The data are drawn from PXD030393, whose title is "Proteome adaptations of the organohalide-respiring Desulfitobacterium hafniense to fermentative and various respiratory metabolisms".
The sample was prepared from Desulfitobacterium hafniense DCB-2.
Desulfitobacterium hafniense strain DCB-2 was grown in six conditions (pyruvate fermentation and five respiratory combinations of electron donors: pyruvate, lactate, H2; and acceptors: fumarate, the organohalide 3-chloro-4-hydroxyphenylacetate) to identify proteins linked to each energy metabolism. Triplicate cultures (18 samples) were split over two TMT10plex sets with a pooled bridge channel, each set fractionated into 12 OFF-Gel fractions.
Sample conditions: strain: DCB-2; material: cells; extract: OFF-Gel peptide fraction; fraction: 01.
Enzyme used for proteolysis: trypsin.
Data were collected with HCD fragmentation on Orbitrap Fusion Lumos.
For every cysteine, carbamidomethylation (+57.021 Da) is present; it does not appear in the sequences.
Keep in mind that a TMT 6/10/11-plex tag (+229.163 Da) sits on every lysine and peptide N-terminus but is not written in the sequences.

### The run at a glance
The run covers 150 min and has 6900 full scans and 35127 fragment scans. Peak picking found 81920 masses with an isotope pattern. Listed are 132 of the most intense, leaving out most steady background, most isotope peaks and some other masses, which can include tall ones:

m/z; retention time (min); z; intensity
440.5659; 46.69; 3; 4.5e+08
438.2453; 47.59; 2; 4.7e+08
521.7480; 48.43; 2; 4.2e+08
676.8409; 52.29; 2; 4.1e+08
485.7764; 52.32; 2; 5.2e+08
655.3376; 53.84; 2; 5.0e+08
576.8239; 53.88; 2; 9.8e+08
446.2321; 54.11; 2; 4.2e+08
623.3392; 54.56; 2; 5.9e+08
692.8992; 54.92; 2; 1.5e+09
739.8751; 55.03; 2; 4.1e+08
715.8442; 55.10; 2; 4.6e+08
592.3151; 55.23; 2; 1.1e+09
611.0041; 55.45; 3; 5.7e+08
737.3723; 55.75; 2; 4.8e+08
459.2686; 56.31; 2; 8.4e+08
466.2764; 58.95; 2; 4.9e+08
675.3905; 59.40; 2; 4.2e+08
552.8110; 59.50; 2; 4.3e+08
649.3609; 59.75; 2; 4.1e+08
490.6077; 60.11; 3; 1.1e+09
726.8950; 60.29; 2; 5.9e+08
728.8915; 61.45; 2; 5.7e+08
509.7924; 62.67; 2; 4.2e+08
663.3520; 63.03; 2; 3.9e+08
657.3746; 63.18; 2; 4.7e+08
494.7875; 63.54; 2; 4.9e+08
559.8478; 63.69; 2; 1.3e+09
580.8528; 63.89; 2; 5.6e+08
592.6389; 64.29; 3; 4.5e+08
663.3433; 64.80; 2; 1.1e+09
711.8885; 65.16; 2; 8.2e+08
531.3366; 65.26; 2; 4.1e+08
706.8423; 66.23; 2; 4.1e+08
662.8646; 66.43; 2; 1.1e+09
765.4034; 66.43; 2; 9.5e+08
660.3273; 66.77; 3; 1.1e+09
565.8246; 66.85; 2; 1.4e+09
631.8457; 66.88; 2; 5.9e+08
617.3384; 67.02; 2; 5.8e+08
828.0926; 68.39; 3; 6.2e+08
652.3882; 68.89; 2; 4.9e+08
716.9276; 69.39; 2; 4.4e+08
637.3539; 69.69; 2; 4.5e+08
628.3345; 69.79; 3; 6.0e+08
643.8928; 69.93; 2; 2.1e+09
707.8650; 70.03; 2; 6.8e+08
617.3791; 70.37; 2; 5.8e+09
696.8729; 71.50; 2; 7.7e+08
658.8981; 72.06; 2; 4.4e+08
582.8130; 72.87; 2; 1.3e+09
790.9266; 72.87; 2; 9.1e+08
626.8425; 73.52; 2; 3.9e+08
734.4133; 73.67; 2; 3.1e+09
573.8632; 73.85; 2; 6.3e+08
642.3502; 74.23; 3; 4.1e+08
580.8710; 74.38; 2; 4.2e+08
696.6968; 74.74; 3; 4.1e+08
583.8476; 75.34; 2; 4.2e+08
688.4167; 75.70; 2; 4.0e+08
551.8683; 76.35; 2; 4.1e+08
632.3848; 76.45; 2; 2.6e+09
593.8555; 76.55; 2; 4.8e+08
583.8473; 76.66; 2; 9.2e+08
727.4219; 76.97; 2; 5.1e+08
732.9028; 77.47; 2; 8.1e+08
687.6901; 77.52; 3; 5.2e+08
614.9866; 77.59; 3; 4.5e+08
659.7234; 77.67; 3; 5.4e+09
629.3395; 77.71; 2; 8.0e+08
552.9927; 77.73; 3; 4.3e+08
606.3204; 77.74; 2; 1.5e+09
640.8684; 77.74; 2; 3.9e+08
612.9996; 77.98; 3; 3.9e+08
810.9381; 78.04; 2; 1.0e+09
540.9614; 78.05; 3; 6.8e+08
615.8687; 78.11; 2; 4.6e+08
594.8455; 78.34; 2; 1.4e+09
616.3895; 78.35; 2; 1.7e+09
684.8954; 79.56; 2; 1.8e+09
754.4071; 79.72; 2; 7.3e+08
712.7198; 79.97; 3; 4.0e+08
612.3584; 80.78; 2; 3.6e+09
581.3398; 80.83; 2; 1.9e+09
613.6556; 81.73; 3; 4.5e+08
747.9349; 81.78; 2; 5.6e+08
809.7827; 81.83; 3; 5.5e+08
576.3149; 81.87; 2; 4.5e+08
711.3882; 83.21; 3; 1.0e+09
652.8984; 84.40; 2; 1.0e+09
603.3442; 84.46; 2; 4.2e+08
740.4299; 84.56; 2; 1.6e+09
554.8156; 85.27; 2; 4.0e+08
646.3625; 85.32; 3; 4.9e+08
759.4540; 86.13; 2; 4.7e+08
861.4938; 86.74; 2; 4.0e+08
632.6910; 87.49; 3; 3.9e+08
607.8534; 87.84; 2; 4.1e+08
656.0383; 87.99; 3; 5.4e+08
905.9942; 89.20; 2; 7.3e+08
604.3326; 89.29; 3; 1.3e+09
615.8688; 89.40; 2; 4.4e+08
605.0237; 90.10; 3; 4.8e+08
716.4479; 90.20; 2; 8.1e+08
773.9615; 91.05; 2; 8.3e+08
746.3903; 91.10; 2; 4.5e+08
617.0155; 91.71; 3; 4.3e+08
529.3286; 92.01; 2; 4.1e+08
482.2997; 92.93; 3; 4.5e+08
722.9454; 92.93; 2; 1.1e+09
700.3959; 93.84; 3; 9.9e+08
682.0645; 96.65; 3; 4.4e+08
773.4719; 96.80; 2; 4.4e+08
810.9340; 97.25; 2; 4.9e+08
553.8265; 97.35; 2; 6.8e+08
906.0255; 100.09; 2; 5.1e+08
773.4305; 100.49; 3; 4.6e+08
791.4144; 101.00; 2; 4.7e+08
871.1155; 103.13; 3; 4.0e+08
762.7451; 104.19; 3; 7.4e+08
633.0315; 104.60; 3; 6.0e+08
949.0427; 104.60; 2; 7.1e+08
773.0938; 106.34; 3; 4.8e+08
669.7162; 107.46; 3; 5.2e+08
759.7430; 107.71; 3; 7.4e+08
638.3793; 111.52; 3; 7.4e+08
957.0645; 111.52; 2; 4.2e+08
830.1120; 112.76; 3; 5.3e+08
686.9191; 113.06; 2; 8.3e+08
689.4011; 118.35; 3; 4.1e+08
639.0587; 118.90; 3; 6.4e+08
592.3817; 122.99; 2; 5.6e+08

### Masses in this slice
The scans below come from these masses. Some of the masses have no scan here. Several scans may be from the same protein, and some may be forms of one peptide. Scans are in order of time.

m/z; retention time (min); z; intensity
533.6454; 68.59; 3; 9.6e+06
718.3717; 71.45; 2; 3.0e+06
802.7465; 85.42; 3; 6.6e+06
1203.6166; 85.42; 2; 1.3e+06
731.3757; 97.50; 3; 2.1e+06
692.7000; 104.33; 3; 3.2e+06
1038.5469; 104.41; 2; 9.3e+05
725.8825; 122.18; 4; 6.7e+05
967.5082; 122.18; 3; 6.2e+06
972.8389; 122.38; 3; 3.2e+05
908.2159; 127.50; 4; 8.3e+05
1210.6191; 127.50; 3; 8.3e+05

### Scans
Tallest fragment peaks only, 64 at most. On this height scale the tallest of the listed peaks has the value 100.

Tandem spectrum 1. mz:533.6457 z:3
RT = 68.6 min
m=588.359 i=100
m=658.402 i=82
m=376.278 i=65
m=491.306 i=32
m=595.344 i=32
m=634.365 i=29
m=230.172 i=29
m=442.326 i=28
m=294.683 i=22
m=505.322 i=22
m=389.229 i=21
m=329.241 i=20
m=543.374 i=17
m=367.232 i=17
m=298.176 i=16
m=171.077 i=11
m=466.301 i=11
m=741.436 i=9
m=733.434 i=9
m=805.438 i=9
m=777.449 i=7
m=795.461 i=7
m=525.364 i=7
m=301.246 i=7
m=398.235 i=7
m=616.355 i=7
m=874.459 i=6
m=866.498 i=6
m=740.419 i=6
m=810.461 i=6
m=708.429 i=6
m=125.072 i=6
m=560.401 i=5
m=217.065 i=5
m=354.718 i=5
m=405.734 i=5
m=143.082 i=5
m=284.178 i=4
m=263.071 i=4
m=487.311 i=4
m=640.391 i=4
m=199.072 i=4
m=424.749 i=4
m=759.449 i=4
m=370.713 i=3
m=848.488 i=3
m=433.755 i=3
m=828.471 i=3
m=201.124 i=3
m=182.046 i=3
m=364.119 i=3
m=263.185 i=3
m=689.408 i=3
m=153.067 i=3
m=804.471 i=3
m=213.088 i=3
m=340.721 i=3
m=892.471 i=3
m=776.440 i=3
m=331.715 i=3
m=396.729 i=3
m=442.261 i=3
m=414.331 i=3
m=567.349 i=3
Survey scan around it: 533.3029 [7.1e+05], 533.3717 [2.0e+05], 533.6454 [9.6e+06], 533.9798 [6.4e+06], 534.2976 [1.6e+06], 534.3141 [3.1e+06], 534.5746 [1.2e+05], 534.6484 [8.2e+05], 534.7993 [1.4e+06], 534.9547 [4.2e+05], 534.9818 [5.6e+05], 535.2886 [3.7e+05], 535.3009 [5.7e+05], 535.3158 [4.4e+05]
Match: HVEISAVEEK (confidence 99%)
Source protein: Alanine--glyoxylate transaminase (Dhaf_4850, B8G0A9)
Marked peaks: 376.278 -> y1 | 595.344 -> b3 | 634.365 -> y3 | 230.172 -> tag ion | 505.322 -> y2 | 389.229 -> b5-18^2 | 367.232 -> b1 | 298.176 -> b3^2 | 466.301 -> b2 | 733.434 -> y4 | 777.449 -> b5-18 | 795.461 -> b5 | 398.235 -> b5^2 | 616.355 -> y3-18 | 866.498 -> b6 | 708.429 -> b4 | 354.718 -> b4^2 | 487.311 -> y2-18 | 424.749 -> b6-18^2 | 848.488 -> b6-18 | 433.755 -> b6^2 | 804.471 -> y5 | 567.349 -> a3

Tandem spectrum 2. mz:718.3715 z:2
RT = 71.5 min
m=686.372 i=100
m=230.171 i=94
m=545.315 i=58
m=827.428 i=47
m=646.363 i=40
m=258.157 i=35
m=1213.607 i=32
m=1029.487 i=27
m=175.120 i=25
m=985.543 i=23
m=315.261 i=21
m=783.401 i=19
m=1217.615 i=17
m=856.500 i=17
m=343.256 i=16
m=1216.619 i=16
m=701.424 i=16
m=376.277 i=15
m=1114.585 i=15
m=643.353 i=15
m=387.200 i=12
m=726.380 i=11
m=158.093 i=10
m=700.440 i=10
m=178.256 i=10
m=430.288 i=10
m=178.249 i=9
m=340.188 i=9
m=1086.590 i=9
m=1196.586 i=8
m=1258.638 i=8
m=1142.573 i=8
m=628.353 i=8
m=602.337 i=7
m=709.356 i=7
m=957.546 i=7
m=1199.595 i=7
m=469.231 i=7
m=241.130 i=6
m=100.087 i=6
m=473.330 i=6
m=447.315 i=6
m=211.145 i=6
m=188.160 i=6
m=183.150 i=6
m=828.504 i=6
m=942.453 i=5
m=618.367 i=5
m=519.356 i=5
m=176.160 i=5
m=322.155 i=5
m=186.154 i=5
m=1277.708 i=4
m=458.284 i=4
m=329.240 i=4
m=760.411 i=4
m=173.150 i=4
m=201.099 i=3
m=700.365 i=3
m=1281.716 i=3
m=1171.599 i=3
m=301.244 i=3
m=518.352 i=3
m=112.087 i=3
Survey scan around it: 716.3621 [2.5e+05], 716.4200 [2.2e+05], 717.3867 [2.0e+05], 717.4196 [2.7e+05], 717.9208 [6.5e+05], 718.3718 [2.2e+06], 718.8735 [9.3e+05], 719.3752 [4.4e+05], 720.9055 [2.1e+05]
Match: ISDTPLEEM[+15.9949]R (confidence 99%)
Source protein: 4Fe-4S ferredoxin iron-sulfur binding domain protein (Dhaf_4620, B8FXM0)
Marked peaks: 686.372 -> precursor-64^2 | 230.171 -> tag ion | 545.315 -> b3 | 827.428 -> y7-64 | 646.363 -> b4 | 258.157 -> y2-64 | 1029.487 -> y9-64 | 175.120 -> y1 | 985.543 -> b7 | 315.261 -> a1 | 856.500 -> b6 | 343.256 -> b1 | 1114.585 -> b8 | 387.200 -> y3-64 | 726.380 -> y6-64 | 158.093 -> y1-17 | 430.288 -> b2 | 340.188 -> int. PLE | 1086.590 -> a8 | 628.353 -> b4-18 | 957.546 -> a7 | 469.231 -> int. PLEE | 828.504 -> a6 | 942.453 -> y8-64 | 618.367 -> a4 | 322.155 -> y2 | 112.087 -> R-17 immonium

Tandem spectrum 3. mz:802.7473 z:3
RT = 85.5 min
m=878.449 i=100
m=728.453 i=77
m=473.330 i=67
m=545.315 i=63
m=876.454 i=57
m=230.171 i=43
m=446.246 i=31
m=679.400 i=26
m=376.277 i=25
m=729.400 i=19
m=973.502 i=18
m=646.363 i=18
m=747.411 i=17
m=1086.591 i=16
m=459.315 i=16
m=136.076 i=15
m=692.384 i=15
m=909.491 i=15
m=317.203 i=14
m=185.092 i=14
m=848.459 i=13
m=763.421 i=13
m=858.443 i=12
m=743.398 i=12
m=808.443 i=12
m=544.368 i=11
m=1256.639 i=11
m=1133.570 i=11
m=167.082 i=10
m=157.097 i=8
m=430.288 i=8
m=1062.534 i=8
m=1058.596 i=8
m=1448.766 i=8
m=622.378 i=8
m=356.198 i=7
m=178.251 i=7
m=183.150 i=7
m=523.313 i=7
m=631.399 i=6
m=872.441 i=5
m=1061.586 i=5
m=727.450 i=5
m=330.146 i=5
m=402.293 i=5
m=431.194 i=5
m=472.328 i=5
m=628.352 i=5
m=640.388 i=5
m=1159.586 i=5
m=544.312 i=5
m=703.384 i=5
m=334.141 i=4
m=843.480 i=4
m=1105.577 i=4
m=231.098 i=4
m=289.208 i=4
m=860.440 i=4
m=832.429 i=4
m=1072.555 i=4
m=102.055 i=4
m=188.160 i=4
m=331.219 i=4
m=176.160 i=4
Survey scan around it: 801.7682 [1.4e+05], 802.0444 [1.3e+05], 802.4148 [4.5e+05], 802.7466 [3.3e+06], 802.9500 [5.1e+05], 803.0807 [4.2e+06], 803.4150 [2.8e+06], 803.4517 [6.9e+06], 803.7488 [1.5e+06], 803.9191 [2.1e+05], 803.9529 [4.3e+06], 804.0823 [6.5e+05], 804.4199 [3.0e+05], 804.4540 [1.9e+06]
Match: TDVTTEPLPSYTEGYM[+15.9949]K (confidence 99%)
Source protein: 4Fe-4S ferredoxin iron-sulfur binding domain protein (Dhaf_4620, B8FXM0)
Marked peaks: 545.315 -> b3 | 876.454 -> b6 | 230.171 -> tag ion | 446.246 -> b2 | 679.400 -> y4-64 | 376.277 -> y1 | 729.400 -> b5-18 | 973.502 -> b7 | 646.363 -> b4 | 747.411 -> b5 | 1086.591 -> b8 | 459.315 -> y2-64 | 136.076 -> Y immonium | 909.491 -> y6-64 | 848.459 -> a6 | 858.443 -> b6-18 | 743.398 -> y4 | 808.443 -> y5-64 | 1256.639 -> y9-64 | 1058.596 -> a8 | 622.378 -> y3-64 | 523.313 -> y2 | 872.441 -> y5 | 628.352 -> b4-18 | 1159.586 -> y8-64 | 1072.555 -> y7-64 | 102.055 -> E immonium | 331.219 -> b1

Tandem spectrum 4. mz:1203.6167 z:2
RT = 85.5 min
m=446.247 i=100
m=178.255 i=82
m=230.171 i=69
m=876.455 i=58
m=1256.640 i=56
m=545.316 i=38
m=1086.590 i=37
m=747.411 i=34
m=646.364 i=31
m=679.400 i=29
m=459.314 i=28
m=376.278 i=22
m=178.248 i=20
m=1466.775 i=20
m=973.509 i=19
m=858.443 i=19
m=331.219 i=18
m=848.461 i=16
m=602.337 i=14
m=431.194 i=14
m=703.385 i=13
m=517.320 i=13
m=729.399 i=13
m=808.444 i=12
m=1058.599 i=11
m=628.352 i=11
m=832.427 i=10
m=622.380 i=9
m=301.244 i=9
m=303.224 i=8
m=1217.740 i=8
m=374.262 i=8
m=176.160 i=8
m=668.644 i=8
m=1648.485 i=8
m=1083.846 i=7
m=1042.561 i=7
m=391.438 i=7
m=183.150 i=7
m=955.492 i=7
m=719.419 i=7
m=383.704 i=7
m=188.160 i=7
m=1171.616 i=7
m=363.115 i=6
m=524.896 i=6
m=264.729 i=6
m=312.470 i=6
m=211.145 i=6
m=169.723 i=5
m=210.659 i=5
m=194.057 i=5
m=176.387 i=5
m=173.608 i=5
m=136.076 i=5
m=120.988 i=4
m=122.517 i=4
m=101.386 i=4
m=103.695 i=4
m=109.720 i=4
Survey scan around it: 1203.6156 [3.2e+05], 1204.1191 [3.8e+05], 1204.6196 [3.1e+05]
The same neutral mass as scan 3, at another charge and at about the same time. Shared peaks include scan 3's b2, b3, b4, b5, b6, b7, b8 and y1.
Match: TDVTTEPLPSYTEGYM[+15.9949]K (confidence 99%)
Source protein: 4Fe-4S ferredoxin iron-sulfur binding domain protein (Dhaf_4620, B8FXM0)
Marked peaks: 446.247 -> b2 | 230.171 -> tag ion | 876.455 -> b6 | 1256.640 -> y9-64 | 545.316 -> b3 | 1086.590 -> b8 | 747.411 -> b5 | 646.364 -> b4 | 679.400 -> y4-64 | 459.314 -> y2-64 | 376.278 -> y1 | 1466.775 -> y11-64 | 973.509 -> b7 | 858.443 -> b6-18 | 331.219 -> b1 | 848.461 -> a6 | 517.320 -> a3 | 729.399 -> b5-18 | 808.444 -> y5-64 | 1058.599 -> a8 | 628.352 -> b4-18 | 622.380 -> y3-64 | 303.224 -> a1 | 183.150 -> int. PL-28 | 955.492 -> b7-18 | 719.419 -> a5 | 1171.616 -> precursor-64^2 | 211.145 -> int. PL | 136.076 -> Y immonium

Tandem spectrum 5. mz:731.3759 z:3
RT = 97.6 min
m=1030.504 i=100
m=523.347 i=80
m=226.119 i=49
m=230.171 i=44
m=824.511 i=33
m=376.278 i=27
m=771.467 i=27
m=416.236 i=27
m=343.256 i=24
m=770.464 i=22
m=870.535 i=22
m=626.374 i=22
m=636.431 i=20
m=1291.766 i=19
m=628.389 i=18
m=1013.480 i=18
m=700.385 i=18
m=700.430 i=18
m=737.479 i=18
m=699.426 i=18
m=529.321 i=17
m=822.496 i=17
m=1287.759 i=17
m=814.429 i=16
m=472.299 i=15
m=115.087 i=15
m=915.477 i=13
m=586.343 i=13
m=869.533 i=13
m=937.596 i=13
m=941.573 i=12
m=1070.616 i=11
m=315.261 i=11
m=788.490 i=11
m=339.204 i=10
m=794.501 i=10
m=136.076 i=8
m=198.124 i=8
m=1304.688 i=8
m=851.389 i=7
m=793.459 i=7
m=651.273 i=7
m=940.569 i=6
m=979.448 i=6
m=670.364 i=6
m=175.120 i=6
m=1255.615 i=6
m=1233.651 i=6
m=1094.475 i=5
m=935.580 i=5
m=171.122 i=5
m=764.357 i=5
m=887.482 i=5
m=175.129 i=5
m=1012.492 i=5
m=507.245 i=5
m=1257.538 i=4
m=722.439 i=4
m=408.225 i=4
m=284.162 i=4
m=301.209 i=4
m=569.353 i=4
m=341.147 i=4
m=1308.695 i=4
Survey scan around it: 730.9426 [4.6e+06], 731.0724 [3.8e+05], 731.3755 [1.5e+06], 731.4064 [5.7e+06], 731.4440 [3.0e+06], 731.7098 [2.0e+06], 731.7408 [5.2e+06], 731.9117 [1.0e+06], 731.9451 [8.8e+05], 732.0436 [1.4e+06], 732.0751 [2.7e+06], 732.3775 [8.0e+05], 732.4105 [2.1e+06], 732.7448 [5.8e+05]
Match: LPEGPVIYDQSLCVGCR (confidence 90%)
Source protein: 4Fe-4S ferredoxin iron-sulfur binding domain protein (Dhaf_4620, B8FXM0)
Marked peaks: 230.171 -> tag ion | 343.256 -> b1 | 626.374 -> b4 | 822.496 -> b6 | 315.261 -> a1 | 794.501 -> a6 | 136.076 -> Y immonium | 851.389 -> y7 | 651.273 -> y5 | 979.448 -> y8 | 175.120 -> y1 | 1094.475 -> y9 | 935.580 -> b7 | 764.357 -> y6 | 1257.538 -> y10 | 569.353 -> b3

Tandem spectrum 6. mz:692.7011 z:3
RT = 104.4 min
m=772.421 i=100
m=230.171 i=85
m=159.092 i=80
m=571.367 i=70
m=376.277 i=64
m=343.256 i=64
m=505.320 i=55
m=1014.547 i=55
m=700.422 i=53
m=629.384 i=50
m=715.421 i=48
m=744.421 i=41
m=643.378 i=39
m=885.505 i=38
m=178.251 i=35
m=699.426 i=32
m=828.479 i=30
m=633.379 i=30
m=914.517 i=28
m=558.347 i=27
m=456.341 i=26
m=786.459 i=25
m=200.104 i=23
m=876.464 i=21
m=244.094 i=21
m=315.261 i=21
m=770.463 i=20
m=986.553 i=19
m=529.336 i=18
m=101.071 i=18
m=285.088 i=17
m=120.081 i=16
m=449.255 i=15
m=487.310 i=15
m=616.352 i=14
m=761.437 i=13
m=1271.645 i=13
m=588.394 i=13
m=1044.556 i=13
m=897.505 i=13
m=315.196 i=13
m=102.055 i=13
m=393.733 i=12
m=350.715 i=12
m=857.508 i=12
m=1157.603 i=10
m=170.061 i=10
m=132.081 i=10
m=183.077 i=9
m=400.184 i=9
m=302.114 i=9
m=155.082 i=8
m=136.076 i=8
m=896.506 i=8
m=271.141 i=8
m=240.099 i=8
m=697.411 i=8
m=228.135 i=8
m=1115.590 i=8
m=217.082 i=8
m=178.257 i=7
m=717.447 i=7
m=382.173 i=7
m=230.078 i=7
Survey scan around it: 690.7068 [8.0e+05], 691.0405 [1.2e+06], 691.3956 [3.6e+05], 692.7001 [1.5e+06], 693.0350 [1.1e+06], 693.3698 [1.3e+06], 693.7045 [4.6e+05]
Match: LWNELEWDQQEK (confidence 99%)
Source protein: 4Fe-4S ferredoxin iron-sulfur binding domain protein (Dhaf_4620, B8FXM0)
Marked peaks: 772.421 -> b4 | 230.171 -> tag ion | 159.092 -> W immonium | 376.277 -> y1 | 343.256 -> b1 | 505.320 -> y2 | 1014.547 -> b6 | 744.421 -> a4 | 643.378 -> b3 | 885.505 -> b5 | 633.379 -> y3 | 876.464 -> y5 | 244.094 -> int. NE | 315.261 -> a1 | 986.553 -> a6 | 529.336 -> b2 | 101.071 -> Q immonium | 487.310 -> y2-18 | 616.352 -> y3-17 | 761.437 -> y4 | 102.055 -> E immonium | 857.508 -> a5 | 302.114 -> int. WD

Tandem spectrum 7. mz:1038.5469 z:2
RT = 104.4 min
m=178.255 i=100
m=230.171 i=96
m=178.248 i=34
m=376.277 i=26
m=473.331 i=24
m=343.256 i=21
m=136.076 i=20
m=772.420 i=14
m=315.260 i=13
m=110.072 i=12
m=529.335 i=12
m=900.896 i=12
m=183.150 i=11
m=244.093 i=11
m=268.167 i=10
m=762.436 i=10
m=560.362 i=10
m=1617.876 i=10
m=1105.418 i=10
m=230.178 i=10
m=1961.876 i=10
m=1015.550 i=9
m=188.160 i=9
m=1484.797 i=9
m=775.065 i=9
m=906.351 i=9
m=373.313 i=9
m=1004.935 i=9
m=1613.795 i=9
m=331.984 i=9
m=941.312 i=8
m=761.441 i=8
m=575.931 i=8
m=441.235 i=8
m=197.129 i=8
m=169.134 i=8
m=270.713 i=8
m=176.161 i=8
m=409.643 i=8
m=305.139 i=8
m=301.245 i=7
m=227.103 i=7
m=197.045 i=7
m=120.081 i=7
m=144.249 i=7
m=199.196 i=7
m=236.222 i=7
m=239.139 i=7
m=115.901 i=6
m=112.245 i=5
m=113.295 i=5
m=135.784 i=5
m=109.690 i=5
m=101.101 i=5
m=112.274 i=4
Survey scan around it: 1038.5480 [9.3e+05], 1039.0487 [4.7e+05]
The same neutral mass as scan 6, at another charge and at about the same time. The peaks in common include scan 6's b1, b2, b4, y1 and y4.
Match: LWNELEWDQQEK (confidence 90%)
Source protein: 4Fe-4S ferredoxin iron-sulfur binding domain protein (Dhaf_4620, B8FXM0)
Marked peaks: 230.171 -> tag ion | 376.277 -> y1 | 343.256 -> b1 | 772.420 -> b4 | 315.260 -> a1 | 529.335 -> b2 | 761.441 -> y4

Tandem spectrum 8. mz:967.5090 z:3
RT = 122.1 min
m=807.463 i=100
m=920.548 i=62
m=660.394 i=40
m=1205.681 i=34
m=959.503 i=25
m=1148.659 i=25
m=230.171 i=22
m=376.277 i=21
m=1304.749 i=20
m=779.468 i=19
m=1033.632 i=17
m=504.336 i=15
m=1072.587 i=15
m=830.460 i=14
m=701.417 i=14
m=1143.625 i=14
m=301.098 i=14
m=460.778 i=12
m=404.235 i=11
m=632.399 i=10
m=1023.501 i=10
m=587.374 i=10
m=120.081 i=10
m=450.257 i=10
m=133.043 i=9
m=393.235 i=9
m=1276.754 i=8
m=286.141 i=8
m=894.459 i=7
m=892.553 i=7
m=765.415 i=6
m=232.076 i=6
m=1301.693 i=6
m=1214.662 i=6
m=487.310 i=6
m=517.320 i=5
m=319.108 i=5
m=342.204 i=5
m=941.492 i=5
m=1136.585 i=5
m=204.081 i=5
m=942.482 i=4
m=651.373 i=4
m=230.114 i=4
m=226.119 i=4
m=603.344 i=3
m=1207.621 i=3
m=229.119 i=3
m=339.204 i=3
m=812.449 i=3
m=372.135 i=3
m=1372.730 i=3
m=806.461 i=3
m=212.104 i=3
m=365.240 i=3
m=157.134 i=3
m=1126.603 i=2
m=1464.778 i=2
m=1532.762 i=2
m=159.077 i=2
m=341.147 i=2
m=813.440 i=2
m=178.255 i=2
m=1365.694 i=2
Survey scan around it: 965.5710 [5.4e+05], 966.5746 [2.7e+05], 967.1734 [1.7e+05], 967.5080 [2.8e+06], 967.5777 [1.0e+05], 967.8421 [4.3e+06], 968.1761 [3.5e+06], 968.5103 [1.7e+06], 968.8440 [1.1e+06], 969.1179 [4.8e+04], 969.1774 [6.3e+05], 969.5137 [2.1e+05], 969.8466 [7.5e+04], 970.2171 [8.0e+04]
Match: YGPLFILDGVCASAAIEENM[+15.9949]QK (confidence 99%)
Source protein: Alanine--glyoxylate transaminase (Dhaf_4850, B8G0A9)
Marked peaks: 807.463 -> b5 | 920.548 -> b6 | 660.394 -> b4 | 1205.681 -> b9 | 959.503 -> y6-64 | 1148.659 -> b8 | 230.171 -> tag ion | 376.277 -> y1 | 1304.749 -> b10 | 779.468 -> a5 | 1033.632 -> b7 | 504.336 -> y2 | 1072.587 -> y7-64 | 830.460 -> y5-64 | 701.417 -> y4-64 | 1143.625 -> y8-64 | 301.098 -> int. CAS-18 | 632.399 -> a4 | 1023.501 -> y6 | 587.374 -> y3-64 | 120.081 -> F immonium | 450.257 -> b2 | 133.043 -> C(cam) immonium | 393.235 -> b1 | 1276.754 -> a10 | 286.141 -> int. LDG | 894.459 -> y5 | 892.553 -> a6 | 765.415 -> y4 | 232.076 -> int. CA | 1301.693 -> y10-64 | 1214.662 -> y9-64 | 487.310 -> y2-17 | 319.108 -> int. CAS | 342.204 -> int. ILD | 1136.585 -> y7 | 204.081 -> int. CA-28 | 651.373 -> y3 | 230.114 -> int. ASA | 1207.621 -> y8 | 229.119 -> int. LD | 1372.730 -> y11-64 | 212.104 -> int. ASA-18 | 365.240 -> a1 | 1464.778 -> b11 | 1532.762 -> y12-64 | 159.077 -> int. AS | 1365.694 -> y10

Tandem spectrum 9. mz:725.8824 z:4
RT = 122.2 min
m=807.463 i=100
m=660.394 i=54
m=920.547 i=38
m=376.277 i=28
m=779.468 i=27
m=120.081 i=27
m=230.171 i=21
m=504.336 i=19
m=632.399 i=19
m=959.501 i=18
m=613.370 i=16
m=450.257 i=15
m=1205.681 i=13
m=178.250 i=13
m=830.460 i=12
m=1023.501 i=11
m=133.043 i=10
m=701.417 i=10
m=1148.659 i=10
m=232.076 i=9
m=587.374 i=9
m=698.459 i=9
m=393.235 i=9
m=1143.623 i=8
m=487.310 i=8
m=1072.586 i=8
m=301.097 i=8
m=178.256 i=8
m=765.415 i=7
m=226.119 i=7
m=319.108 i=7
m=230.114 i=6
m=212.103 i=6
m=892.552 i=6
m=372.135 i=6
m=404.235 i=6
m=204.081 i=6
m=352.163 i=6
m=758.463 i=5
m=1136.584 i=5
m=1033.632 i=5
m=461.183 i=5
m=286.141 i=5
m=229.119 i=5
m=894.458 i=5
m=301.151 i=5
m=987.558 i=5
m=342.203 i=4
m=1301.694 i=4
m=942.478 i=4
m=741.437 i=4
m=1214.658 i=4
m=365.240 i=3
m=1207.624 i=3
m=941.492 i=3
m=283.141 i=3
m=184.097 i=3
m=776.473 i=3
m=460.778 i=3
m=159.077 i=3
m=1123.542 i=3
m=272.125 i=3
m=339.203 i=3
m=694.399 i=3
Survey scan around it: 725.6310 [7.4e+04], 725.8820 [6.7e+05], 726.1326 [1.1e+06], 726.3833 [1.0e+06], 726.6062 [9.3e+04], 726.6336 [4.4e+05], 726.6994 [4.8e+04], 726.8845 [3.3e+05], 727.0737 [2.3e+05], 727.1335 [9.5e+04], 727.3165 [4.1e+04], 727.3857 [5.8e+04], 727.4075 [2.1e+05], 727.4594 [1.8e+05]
The same neutral mass as scan 8, at another charge and at about the same time. The peaks in common include scan 8's b9, y1, y2, y4, y5, y6, y7 and y8.
Match: YGPLFILDGVCASAAIEENM[+15.9949]QK (confidence 99%)
Source protein: Alanine--glyoxylate transaminase (Dhaf_4850, B8G0A9)
Marked peaks: 807.463 -> b5 | 660.394 -> b4 | 920.547 -> b6 | 376.277 -> y1 | 779.468 -> a5 | 120.081 -> F immonium | 230.171 -> tag ion | 504.336 -> y2 | 632.399 -> a4 | 959.501 -> y6-64 | 450.257 -> b2 | 1205.681 -> b9 | 830.460 -> y5-64 | 1023.501 -> y6 | 133.043 -> C(cam) immonium | 701.417 -> y4-64 | 1148.659 -> b8 | 232.076 -> int. CA | 587.374 -> y3-64 | 393.235 -> b1 | 1143.623 -> y8-64 | 487.310 -> y2-17 | 1072.586 -> y7-64 | 301.097 -> int. CAS-18 | 765.415 -> y4 | 319.108 -> int. CAS | 230.114 -> int. ASA | 212.103 -> int. ASA-18 | 892.552 -> a6 | 204.081 -> int. CA-28 | 1136.584 -> y7 | 1033.632 -> b7 | 286.141 -> int. LDG | 229.119 -> int. LD | 894.458 -> y5 | 301.151 -> int. ASAA | 342.203 -> int. ILD | 1301.694 -> y10-64 | 1214.658 -> y9-64 | 365.240 -> a1 | 1207.624 -> y8 | 159.077 -> int. AS | 272.125 -> int. DGV

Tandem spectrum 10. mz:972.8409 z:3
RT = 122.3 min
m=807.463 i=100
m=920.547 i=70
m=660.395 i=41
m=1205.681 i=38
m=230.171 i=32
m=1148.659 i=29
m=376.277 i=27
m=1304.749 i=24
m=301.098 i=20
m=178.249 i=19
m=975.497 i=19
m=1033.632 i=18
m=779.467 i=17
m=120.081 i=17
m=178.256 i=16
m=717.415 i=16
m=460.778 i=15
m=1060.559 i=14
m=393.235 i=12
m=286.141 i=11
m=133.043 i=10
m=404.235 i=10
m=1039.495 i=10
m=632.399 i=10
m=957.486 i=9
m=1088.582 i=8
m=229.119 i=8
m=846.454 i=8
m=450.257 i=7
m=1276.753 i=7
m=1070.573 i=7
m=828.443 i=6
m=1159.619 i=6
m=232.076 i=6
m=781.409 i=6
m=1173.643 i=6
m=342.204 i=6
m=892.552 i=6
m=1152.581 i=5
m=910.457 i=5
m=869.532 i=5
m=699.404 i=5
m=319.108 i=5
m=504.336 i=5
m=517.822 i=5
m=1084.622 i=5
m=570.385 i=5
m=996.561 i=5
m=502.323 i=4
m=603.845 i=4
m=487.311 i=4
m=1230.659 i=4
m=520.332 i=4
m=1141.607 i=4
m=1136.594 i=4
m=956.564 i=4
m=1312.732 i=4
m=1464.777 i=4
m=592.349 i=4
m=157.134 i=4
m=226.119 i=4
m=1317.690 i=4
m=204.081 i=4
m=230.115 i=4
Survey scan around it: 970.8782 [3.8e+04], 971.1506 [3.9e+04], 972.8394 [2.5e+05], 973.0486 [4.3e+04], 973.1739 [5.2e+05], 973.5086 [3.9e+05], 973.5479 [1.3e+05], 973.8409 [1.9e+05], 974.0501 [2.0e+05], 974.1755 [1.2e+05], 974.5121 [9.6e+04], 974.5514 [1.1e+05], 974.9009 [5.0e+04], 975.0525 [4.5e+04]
Relative to scan 8, the neutral mass is about 16.00 Da heavier. Recurring here: that scan's b6, b7, b8, b9, b10, b11, y1 and y2. Moved by the same mass: scan 8's y4 to 781.409, y5 to 910.457, y6 to 1039.495, y7 to 1152.581.
Match: YGPLFILDGVCASAAIEENM[+31.9898]QK (confidence 90%)
Source protein: Alanine--glyoxylate transaminase (Dhaf_4850, B8G0A9)
Marked peaks: 807.463 -> b5 | 920.547 -> b6 | 660.395 -> b4 | 1205.681 -> b9 | 230.171 -> tag ion | 1148.659 -> b8 | 376.277 -> y1 | 1304.749 -> b10 | 301.098 -> int. CAS-18 | 1033.632 -> b7 | 779.467 -> a5 | 120.081 -> F immonium | 393.235 -> b1 | 286.141 -> int. LDG | 133.043 -> C(cam) immonium | 1039.495 -> y6 | 632.399 -> a4 | 229.119 -> int. LD | 450.257 -> b2 | 1276.753 -> a10 | 232.076 -> int. CA | 781.409 -> y4 | 342.204 -> int. ILD | 892.552 -> a6 | 1152.581 -> y7 | 910.457 -> y5 | 319.108 -> int. CAS | 504.336 -> y2 | 487.311 -> y2-17 | 1464.777 -> b11 | 204.081 -> int. CA-28 | 230.115 -> int. ASA

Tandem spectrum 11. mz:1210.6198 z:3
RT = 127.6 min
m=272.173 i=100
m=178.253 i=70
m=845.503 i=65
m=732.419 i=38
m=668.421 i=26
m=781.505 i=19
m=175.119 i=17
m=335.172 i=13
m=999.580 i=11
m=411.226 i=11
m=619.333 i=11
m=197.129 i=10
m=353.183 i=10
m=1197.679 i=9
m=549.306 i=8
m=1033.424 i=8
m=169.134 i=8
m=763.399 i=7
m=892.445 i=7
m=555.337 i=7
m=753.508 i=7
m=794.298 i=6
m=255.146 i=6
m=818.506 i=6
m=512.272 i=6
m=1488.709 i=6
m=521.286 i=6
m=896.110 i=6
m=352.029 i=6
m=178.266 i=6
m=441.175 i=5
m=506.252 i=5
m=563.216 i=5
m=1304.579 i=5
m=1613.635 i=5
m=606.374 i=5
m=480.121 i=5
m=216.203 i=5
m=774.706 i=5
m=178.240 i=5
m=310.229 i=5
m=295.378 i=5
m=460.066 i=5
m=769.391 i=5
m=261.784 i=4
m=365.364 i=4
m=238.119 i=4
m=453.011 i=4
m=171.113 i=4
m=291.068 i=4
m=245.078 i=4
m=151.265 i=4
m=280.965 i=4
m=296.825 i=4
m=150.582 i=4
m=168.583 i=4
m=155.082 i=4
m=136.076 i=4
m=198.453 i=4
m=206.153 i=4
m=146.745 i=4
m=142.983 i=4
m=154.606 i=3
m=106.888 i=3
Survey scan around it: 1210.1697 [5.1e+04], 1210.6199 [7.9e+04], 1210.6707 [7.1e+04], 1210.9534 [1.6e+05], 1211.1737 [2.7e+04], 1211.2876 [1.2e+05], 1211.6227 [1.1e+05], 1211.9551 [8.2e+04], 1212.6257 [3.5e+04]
Match: EM[+15.9949]LLIPGPTPVVDEIYEALAQETYSHTDPR (confidence 90%)
Source protein: Alanine--glyoxylate transaminase (Dhaf_4850, B8G0A9)
Marked peaks: 272.173 -> y2 | 845.503 -> b5 | 732.419 -> b4 | 668.421 -> b4-64 | 781.505 -> b5-64 | 175.119 -> y1 | 999.580 -> b7 | 411.226 -> int. PVVD | 619.333 -> b3 | 197.129 -> int. PV | 353.183 -> int. PGPT | 1197.679 -> b9 | 549.306 -> int. PGPTPV | 169.134 -> int. PV-28 | 555.337 -> b3-64 | 255.146 -> y2-17 | 1488.709 -> y13 | 441.175 -> int. SHTD | 506.252 -> b2 | 1304.579 -> y11 | 245.078 -> int. DE | 155.082 -> int. PG | 136.076 -> Y immonium

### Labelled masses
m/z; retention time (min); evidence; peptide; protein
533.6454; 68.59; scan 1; HVEISAVEEK; Alanine--glyoxylate transaminase (B8G0A9)
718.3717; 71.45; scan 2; ISDTPLEEM[+15.9949]R; 4Fe-4S ferredoxin iron-sulfur binding domain protein (B8FXM0)
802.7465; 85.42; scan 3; TDVTTEPLPSYTEGYM[+15.9949]K; 4Fe-4S ferredoxin iron-sulfur binding domain protein (B8FXM0)
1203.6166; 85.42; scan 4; TDVTTEPLPSYTEGYM[+15.9949]K; 4Fe-4S ferredoxin iron-sulfur binding domain protein (B8FXM0)
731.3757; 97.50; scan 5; LPEGPVIYDQSLCVGCR; 4Fe-4S ferredoxin iron-sulfur binding domain protein (B8FXM0)
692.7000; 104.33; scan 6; LWNELEWDQQEK; 4Fe-4S ferredoxin iron-sulfur binding domain protein (B8FXM0)
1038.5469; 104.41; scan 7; LWNELEWDQQEK; 4Fe-4S ferredoxin iron-sulfur binding domain protein (B8FXM0)
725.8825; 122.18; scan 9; YGPLFILDGVCASAAIEENM[+15.9949]QK; Alanine--glyoxylate transaminase (B8G0A9)
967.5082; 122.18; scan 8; YGPLFILDGVCASAAIEENM[+15.9949]QK; Alanine--glyoxylate transaminase (B8G0A9)
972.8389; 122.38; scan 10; YGPLFILDGVCASAAIEENM[+31.9898]QK; Alanine--glyoxylate transaminase (B8G0A9)
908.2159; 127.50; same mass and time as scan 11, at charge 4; EM[+15.9949]LLIPGPTPVVDEIYEALAQETYSHTDPR; Alanine--glyoxylate transaminase (B8G0A9)
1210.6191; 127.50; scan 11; EM[+15.9949]LLIPGPTPVVDEIYEALAQETYSHTDPR; Alanine--glyoxylate transaminase (B8G0A9)

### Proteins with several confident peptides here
- Scans 1, 8, 9, 10 and 11: 3 peptides of Alanine--glyoxylate transaminase (Dhaf_4850, B8G0A9). These scans cover residues 5-34, 114-123 and 157-178 of its 390 residues.
- Scans 2, 3, 4, 5, 6 and 7: 4 peptides of 4Fe-4S ferredoxin iron-sulfur binding domain protein (Dhaf_4620, B8FXM0). These scans cover residues 24-35, 98-114, 202-211 and 214-230 of its 258 residues.